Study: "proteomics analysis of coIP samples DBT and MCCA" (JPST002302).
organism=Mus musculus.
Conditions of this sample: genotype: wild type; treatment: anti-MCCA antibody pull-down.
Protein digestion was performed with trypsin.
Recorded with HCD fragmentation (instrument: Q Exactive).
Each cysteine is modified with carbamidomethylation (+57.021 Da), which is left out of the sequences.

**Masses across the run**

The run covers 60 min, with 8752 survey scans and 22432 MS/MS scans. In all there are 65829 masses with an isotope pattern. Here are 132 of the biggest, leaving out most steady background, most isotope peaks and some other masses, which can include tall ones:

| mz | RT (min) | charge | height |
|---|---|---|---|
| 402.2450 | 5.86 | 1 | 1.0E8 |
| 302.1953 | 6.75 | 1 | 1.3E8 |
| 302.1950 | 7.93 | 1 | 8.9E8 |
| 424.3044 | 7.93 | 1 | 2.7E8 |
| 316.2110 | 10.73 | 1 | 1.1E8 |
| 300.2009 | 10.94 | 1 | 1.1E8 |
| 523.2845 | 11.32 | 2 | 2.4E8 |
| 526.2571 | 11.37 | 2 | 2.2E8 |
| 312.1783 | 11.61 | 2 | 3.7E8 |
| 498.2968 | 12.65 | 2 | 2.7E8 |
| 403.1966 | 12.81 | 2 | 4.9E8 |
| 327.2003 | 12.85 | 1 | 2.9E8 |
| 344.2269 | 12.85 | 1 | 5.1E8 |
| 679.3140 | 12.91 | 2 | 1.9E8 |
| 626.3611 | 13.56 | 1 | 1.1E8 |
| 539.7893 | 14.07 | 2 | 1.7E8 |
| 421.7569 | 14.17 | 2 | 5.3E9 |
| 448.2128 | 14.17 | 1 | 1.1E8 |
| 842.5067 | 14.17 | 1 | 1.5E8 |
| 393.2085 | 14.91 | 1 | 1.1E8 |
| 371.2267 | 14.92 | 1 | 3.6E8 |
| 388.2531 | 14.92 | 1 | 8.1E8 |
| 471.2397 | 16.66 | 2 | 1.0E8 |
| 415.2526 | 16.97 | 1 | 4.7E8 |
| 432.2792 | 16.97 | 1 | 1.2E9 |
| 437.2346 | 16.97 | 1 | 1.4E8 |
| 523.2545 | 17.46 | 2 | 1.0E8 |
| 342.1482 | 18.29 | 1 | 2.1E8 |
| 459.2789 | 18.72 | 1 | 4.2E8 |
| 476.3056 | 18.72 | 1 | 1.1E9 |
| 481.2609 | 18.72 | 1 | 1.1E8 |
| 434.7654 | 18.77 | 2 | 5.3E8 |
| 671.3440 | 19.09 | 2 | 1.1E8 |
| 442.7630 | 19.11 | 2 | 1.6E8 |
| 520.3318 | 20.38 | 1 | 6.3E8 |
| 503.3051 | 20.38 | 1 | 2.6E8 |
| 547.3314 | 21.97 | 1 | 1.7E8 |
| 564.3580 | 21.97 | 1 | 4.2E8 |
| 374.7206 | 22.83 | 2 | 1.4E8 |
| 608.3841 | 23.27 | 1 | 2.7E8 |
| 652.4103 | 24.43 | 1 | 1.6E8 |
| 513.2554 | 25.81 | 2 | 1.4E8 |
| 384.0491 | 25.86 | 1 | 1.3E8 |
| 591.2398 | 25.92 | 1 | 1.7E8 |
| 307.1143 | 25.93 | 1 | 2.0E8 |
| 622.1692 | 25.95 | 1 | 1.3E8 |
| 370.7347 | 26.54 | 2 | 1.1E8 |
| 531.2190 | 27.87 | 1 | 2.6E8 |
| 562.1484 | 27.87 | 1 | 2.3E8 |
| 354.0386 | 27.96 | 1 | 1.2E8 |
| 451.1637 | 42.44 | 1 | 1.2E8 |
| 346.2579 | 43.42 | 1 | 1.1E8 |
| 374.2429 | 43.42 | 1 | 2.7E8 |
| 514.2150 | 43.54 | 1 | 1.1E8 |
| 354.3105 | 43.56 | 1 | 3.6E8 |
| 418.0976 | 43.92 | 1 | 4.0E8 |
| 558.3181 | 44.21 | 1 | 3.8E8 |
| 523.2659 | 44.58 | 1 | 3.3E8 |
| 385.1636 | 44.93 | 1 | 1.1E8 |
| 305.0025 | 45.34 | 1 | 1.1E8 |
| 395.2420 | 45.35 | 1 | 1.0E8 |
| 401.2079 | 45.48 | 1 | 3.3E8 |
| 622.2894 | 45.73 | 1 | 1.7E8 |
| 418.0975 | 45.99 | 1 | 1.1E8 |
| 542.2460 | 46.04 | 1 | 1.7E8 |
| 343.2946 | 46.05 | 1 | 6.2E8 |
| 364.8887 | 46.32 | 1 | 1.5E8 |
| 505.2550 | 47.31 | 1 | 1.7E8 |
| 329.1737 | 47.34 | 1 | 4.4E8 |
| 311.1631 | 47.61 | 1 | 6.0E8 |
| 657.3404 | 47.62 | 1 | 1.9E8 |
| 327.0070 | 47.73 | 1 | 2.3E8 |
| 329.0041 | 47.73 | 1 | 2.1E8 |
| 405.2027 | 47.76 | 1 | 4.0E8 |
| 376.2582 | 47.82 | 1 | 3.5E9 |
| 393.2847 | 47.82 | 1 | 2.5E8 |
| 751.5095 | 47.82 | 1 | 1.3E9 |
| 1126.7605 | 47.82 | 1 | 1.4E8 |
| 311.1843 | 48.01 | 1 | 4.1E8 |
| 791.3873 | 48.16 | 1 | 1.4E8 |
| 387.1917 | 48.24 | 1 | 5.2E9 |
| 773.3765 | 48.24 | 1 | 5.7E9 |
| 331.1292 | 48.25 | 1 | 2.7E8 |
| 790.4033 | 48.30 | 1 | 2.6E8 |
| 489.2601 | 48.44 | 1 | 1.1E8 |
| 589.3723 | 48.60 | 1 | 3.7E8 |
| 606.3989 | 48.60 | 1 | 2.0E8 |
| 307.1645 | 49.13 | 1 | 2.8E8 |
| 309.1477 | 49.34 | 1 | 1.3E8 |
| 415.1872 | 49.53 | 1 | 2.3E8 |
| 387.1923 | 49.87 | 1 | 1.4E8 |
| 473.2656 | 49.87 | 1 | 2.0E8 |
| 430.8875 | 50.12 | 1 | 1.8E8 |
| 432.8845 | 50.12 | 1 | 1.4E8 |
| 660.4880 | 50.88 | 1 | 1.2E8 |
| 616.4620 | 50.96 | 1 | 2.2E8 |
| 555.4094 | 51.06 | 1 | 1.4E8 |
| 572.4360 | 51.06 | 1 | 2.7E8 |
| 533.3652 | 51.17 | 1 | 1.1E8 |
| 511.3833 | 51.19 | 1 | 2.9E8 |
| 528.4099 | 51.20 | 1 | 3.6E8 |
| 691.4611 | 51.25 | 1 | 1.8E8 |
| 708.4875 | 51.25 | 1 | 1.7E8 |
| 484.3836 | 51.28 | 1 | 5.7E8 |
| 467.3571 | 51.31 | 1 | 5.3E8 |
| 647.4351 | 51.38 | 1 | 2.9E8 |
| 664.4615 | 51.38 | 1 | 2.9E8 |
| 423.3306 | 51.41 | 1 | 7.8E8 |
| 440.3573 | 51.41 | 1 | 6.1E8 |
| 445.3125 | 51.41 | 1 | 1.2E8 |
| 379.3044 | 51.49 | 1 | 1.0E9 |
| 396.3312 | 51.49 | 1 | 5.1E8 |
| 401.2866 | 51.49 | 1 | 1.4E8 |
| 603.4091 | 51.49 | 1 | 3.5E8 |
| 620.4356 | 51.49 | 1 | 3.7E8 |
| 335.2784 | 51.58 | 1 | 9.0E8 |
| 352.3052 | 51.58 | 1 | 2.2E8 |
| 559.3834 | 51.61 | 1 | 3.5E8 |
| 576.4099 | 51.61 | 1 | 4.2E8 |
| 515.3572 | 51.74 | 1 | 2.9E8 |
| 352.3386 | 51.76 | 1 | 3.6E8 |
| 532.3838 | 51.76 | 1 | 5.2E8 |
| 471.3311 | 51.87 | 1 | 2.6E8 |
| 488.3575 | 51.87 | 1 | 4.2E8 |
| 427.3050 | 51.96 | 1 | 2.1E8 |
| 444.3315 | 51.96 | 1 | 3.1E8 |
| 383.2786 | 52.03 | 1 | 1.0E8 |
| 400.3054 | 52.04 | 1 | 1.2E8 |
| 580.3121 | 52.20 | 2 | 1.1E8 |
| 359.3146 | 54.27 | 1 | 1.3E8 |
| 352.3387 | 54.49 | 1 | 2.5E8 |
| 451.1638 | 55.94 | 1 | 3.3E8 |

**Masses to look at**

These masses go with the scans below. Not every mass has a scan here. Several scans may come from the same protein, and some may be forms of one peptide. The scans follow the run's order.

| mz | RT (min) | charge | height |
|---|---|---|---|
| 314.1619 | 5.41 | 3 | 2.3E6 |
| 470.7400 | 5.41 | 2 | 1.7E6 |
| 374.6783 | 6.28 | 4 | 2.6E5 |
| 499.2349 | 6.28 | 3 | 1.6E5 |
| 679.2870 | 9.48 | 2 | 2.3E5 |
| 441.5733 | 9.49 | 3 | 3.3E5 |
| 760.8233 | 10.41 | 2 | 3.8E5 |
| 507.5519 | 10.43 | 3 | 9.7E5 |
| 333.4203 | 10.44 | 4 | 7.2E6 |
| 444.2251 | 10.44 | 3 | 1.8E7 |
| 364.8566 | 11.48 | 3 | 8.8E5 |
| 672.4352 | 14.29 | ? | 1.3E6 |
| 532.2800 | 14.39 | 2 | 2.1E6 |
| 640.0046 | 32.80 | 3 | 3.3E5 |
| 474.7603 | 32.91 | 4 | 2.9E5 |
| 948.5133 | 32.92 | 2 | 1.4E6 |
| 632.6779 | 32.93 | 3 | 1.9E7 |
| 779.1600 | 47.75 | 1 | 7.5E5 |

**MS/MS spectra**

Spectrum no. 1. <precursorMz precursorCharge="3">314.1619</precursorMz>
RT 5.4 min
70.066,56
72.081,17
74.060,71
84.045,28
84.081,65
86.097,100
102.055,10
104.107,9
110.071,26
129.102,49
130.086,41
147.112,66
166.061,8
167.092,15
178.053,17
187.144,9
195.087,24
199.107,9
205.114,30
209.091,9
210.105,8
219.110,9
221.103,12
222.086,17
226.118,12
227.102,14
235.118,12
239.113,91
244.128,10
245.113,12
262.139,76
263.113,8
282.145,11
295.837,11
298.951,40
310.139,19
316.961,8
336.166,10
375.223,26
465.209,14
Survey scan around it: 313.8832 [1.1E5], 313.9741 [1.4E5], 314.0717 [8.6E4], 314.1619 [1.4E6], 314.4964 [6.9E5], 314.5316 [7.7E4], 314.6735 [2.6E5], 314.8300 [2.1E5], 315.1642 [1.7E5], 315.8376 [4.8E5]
Candidates:
1. THPETLDK	secure, 99%
Protein: Myoglobin (Mb, P04247)
Annotation:
| m/z | ion |
|---|---|
| 147.11 | y1 |
| 74.06 | y1^2 |
| 262.14 | y2 |
| 375.22 | y3 |
| 239.11 | b2 |
| 336.17 | b3 |
| 465.21 | b4 |
| 129.10 | y1-H2O |
| 130.09 | y1-NH3 |
| 244.13 | y2-H2O |
| 245.11 | y2-NH3 |
| 221.10 | b2-H2O |
| 199.11 | PE-CO internal |
| 209.09 | PE-H2O internal |
| 227.10 | PE internal |
| 235.12 | HP internal |
| 70.07 | Imm-P |
| 84.05 | Imm-E-H2O |
| 84.08 | Imm-K-NH3 |
| 86.10 | Imm-L/I |
| 102.06 | Imm-E |
| 110.07 | Imm-H |

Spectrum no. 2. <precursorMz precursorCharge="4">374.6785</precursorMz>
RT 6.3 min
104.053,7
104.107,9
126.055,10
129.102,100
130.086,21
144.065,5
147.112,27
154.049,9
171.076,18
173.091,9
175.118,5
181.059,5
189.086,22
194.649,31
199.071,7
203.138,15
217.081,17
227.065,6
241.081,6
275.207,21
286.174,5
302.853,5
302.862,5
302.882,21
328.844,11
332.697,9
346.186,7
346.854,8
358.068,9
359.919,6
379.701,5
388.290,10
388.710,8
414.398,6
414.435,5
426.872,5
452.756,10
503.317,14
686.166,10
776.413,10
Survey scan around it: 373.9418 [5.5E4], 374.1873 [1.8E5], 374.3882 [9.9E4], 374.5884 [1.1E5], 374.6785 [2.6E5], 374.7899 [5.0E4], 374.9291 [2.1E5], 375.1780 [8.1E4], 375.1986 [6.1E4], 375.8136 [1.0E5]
Candidates:
1. SEEDMKGSEDLKK	secure, 99%
Protein: Myoglobin (Mb, P04247)
Annotation:
| m/z | ion |
|---|---|
| 147.11 | y1 |
| 275.21 | y2 |
| 388.29 | y3 |
| 194.65 | y3^2 |
| 503.32 | y4 |
| 776.41 | y7 |
| 388.71 | y7^2 |
| 452.76 | y8^2 |
| 217.08 | b2 |
| 129.10 | y1-H2O |
| 130.09 | y1-NH3 |
| 379.70 | y7-H2O^2 |
| 199.07 | b2-H2O |
| 189.09 | a2 |
| 104.05 | Imm-M |

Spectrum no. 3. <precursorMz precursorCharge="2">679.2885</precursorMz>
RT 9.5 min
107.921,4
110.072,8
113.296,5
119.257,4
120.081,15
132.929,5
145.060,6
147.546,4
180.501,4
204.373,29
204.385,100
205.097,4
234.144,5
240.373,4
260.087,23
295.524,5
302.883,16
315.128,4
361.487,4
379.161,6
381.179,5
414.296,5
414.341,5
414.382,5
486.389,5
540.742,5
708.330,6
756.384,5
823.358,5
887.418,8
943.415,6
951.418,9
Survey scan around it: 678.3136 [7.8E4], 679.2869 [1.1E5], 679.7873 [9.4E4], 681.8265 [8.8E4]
Candidates:
1. SGDFGADAQGAM[Oxidation]SK	secure, 99%
Protein: Myoglobin (Mb, P04247)
Annotation:
| m/z | ion |
|---|---|
| 234.14 | y2 |
| 381.18 | y3 |
| 708.33 | y7 |
| 823.36 | y8 |
| 951.42 | y10 |
| 145.06 | b2 |
| 260.09 | b3 |
| 887.42 | y10-CH4SO |
| 540.74 | y11-H2O^2 |
| 315.13 | DAQ internal |
| 120.08 | Imm-F |

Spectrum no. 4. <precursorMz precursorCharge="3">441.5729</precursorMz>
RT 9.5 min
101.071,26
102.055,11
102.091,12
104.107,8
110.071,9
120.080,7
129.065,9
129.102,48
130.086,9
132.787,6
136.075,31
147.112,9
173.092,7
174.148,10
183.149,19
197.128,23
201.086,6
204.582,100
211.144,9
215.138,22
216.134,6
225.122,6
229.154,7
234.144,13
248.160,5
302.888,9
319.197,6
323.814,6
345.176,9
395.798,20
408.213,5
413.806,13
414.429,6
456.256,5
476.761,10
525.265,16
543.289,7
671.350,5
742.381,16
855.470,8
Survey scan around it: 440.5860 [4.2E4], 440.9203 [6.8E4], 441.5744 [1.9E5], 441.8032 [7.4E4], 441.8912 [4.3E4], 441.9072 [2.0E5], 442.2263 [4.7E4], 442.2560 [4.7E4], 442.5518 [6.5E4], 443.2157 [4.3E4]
Candidates:
1. EIQPLAQSHATK	secure, 99%
Protein: Myoglobin (Mb, P04247)
Annotation:
| m/z | ion |
|---|---|
| 147.11 | y1 |
| 248.16 | y2 |
| 319.20 | y3 |
| 456.26 | y4 |
| 543.29 | y5 |
| 671.35 | y6 |
| 742.38 | y7 |
| 855.47 | y8 |
| 476.76 | y9^2 |
| 129.10 | y1-H2O |
| 130.09 | y1-NH3 |
| 225.12 | b2-H2O |
| 102.06 | a1 |
| 215.14 | a2 |
| 101.07 | Imm-Q |
| 110.07 | Imm-H |

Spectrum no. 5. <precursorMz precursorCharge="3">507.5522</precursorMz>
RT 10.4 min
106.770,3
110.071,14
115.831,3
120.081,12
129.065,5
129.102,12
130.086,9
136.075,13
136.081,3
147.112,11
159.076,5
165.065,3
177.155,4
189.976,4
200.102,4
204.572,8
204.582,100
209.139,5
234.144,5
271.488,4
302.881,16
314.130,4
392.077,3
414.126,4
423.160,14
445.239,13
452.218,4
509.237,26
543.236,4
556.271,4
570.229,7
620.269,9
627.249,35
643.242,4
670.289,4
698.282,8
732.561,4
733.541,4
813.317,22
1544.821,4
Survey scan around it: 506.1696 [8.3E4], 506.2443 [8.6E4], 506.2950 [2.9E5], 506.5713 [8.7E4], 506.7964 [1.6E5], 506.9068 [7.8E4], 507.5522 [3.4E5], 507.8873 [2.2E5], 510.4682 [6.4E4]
Candidates:
1. [Delta:H(2)C(2)]-HSGDFGADAQGAM[Oxidation]SK	probable, 85%
Protein: Myoglobin (Mb, P04247)
Annotation:
| m/z | ion |
|---|---|
| 147.11 | y1 |
| 234.14 | y2 |
| 452.22 | y4 |
| 509.24 | y5 |
| 423.16 | b4 |
| 570.23 | b5 |
| 627.25 | b6 |
| 314.13 | b6^2 |
| 698.28 | b7 |
| 813.32 | b8 |
| 129.10 | y1-H2O |
| 130.09 | y1-NH3 |
| 445.24 | y5-CH4SO |
| 620.27 | y6-NH3 |
| 670.29 | y14-H2O^2 |
| 129.07 | GA internal |
| 200.10 | AQ internal |
| 110.07 | Imm-H |
| 120.08 | Imm-F |

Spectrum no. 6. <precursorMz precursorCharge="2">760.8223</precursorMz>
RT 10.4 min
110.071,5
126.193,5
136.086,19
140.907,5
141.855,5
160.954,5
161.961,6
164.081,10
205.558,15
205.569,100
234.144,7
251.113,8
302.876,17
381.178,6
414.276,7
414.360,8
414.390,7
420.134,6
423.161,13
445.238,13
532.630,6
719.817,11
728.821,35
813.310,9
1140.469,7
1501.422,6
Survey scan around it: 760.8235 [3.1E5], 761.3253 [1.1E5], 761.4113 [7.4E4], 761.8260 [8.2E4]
Candidates:
1. [Delta:H(2)C(2)]-HSGDFGADAQGAM[Oxidation]SK	uncertain, 40%
Protein: Myoglobin (Mb, P04247), if the peptide is right
Annotation:
| m/z | ion |
|---|---|
| 234.14 | y2 |
| 381.18 | y3 |
| 164.08 | b1 |
| 251.11 | b2 |
| 423.16 | b4 |
| 813.31 | b8 |
| 1140.47 | b12 |
| 445.24 | y5-CH4SO |
| 136.09 | a1 |
| 728.82 | precursor-CH4SO^2 |
| 110.07 | Imm-H |

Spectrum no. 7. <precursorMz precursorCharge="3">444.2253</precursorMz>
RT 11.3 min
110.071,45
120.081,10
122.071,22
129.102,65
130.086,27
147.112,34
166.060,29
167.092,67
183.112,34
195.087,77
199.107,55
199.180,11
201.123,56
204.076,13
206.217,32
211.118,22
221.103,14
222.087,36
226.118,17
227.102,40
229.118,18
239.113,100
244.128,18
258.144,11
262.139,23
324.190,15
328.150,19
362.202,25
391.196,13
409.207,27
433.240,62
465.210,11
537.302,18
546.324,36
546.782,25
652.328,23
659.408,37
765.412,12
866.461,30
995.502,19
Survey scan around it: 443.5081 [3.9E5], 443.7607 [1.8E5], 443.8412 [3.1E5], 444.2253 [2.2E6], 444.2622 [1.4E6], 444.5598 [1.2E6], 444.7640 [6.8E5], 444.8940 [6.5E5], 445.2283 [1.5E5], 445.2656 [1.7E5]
Against scan 1, this peptide measures about 390.19 Da heavier. Recurring here: scan 1's b2, b4, y1 and y2. Shifted by that mass: that scan's y3 to 765.41 (y6 here).
Candidates:
1. THPETLDKFDK	secure, 99%
Protein: Myoglobin (Mb, P04247)
Annotation:
| m/z | ion |
|---|---|
| 147.11 | y1 |
| 262.14 | y2 |
| 409.21 | y3 |
| 537.30 | y4 |
| 652.33 | y5 |
| 765.41 | y6 |
| 866.46 | y7 |
| 995.50 | y8 |
| 546.78 | y9^2 |
| 239.11 | b2 |
| 465.21 | b4 |
| 129.10 | y1-H2O |
| 130.09 | y1-NH3 |
| 244.13 | y2-H2O |
| 391.20 | y3-H2O |
| 221.10 | b2-H2O |
| 211.12 | a2 |
| 328.15 | PET internal |
| 110.07 | Imm-H |
| 120.08 | Imm-F |
Likely co-fragmented peptide: EVLLASQK, 2+, precursor 444.26. Ions: b2 229.12, y3 362.20, y4 433.24, y5 546.32, y6 659.41

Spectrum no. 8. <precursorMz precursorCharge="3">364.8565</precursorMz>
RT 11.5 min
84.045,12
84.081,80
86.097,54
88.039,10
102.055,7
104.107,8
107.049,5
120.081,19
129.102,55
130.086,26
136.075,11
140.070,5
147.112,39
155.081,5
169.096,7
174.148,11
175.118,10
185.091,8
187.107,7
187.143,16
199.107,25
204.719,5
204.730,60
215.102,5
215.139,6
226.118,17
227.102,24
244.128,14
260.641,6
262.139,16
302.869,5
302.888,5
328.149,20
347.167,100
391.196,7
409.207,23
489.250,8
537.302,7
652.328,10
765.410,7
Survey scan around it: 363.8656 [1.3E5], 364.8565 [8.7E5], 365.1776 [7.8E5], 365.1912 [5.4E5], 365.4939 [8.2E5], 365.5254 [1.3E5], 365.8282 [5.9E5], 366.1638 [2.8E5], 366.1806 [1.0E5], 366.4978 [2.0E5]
Against scan 7, this peptide measures about 238.11 Da lighter. The peaks in common include that scan's y1, y2, y3, y4, y5 and y6. Moved by the same mass: scan 7's b4 to 227.10 (b2 here).
Candidates:
1. PETLDKFDK	secure, 99%
Protein: Myoglobin (Mb, P04247)
Annotation:
| m/z | ion |
|---|---|
| 147.11 | y1 |
| 262.14 | y2 |
| 409.21 | y3 |
| 537.30 | y4 |
| 652.33 | y5 |
| 765.41 | y6 |
| 227.10 | b2 |
| 328.15 | b3 |
| 129.10 | y1-H2O |
| 130.09 | y1-NH3 |
| 244.13 | y2-H2O |
| 391.20 | y3-H2O |
| 260.64 | y4-NH3^2 |
| 489.25 | y8-H2O^2 |
| 199.11 | a2 |
| 84.05 | Imm-E-H2O |
| 84.08 | Imm-K-NH3 |
| 86.10 | Imm-L/I |
| 88.04 | Imm-D |
| 102.06 | Imm-E |
| 120.08 | Imm-F |

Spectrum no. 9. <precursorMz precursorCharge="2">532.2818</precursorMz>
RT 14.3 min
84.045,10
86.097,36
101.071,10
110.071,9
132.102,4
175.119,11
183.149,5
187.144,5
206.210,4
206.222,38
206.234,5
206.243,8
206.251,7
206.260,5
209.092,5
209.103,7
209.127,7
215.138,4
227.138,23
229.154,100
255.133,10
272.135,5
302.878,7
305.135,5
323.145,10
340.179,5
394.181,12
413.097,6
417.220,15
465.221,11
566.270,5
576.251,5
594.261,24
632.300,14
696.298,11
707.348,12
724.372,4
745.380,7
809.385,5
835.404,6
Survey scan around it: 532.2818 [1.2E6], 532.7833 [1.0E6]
Candidates:
1. GQHAAEIQPL	secure, 99%
Protein: Myoglobin (Mb, P04247)
Annotation:
| m/z | ion |
|---|---|
| 132.10 | y1 |
| 229.15 | y2 |
| 323.15 | b3 |
| 394.18 | b4 |
| 465.22 | b5 |
| 594.26 | b6 |
| 707.35 | b7 |
| 835.40 | b8 |
| 305.14 | b3-H2O |
| 576.25 | b6-H2O |
| 566.27 | a6 |
| 209.10 | HA internal |
| 84.05 | Imm-E-H2O |
| 86.10 | Imm-L/I |
| 101.07 | Imm-Q |
| 110.07 | Imm-H |

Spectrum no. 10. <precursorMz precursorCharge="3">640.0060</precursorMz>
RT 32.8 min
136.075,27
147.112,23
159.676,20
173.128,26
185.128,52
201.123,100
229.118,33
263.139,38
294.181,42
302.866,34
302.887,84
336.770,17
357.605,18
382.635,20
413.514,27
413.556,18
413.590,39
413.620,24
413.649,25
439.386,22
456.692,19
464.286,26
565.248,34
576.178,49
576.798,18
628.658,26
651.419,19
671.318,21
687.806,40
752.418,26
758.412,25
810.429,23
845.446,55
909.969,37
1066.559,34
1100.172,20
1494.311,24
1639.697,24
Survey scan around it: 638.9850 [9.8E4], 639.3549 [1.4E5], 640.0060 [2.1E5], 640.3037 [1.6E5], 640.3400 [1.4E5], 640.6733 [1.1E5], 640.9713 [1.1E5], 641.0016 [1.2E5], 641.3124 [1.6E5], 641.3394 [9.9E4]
Candidates:
1. VEADLAGHGQEVLIGLFK with a sodium ion in place of a proton (+21.982 Da) (unlocalised)	uncertain, 40%
Protein: Myoglobin (Mb, P04247), if the peptide is right
Annotation:
| m/z | ion |
|---|---|
| 147.11 | y1 |
| 294.18 | y2 |
| 464.29 | y4 |
| 752.42 | y14^2 |
| 845.45 | y16^2 |
| 909.97 | y17^2 |
| 229.12 | b2 |
| 565.25 | b11^2 |
| 671.32 | b13^2 |
| 201.12 | a2 |

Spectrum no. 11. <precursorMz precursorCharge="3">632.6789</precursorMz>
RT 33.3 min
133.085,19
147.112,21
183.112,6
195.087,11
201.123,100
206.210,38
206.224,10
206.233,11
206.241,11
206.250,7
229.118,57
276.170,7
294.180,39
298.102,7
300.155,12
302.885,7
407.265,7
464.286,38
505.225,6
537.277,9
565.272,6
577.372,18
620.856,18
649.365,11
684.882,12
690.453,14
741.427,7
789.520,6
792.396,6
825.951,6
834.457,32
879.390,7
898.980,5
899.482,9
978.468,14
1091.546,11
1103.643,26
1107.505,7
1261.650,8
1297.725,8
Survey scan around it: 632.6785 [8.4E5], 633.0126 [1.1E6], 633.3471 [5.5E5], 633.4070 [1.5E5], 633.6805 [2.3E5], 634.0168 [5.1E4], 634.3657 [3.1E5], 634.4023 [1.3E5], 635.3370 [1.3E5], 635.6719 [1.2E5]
Candidates:
1. VEADLAGHGQEVLIGLFK	secure, 99%
Protein: Myoglobin (Mb, P04247)
Annotation:
| m/z | ion |
|---|---|
| 147.11 | y1 |
| 294.18 | y2 |
| 407.27 | y3 |
| 464.29 | y4 |
| 577.37 | y5 |
| 690.45 | y6 |
| 789.52 | y7 |
| 1103.64 | y10 |
| 620.86 | y11^2 |
| 1297.73 | y12 |
| 649.37 | y12^2 |
| 684.88 | y13^2 |
| 741.43 | y14^2 |
| 834.46 | y16^2 |
| 898.98 | y17^2 |
| 229.12 | b2 |
| 300.16 | b3 |
| 978.47 | b10 |
| 1107.51 | b11 |
| 276.17 | y2-H2O |
| 825.95 | y16-NH3^2 |
| 201.12 | a2 |
| 195.09 | GH internal |
| 899.48 | y17^2+i |

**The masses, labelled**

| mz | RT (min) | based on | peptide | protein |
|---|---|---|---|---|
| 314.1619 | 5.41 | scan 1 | THPETLDK | Mb |
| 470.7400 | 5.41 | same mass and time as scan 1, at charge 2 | THPETLDK | Mb |
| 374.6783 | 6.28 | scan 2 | SEEDMKGSEDLKK | Mb |
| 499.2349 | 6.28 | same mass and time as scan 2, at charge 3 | SEEDMKGSEDLKK | Mb |
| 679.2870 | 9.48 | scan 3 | SGDFGADAQGAM[Oxidation]SK | Mb |
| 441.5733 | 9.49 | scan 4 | EIQPLAQSHATK | Mb |
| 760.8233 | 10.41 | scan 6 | [Delta:H(2)C(2)]-HSGDFGADAQGAM[Oxidation]SK (only a guess) | Mb, if the peptide is right |
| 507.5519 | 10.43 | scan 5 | [Delta:H(2)C(2)]-HSGDFGADAQGAM[Oxidation]SK | Mb |
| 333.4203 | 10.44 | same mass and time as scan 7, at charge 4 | THPETLDKFDK | Mb |
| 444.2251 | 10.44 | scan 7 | THPETLDKFDK | Mb |
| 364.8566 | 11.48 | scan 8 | PETLDKFDK | Mb |
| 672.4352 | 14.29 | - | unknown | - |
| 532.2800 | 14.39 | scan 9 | GQHAAEIQPL | Mb |
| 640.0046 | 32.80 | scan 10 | VEADLAGHGQEVLIGLFK, carrying a sodium ion in place of a proton (+21.982 Da) at an undetermined site (only a guess) | Mb, if the peptide is right |
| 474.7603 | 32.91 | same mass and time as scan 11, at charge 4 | VEADLAGHGQEVLIGLFK | Mb |
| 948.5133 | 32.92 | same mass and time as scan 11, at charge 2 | VEADLAGHGQEVLIGLFK | Mb |
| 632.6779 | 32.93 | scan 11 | VEADLAGHGQEVLIGLFK | Mb |
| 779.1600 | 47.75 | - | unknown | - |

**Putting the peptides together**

- Scans 1, 2, 3, 4, 5, 7, 8, 9 and 11: 9 peptides of Myoglobin (Mb, P04247). These scans cover residues 18-46, 52-64, 81-97 and 120-134 of its 154 residues. Scans 6 and 10 may belong here too.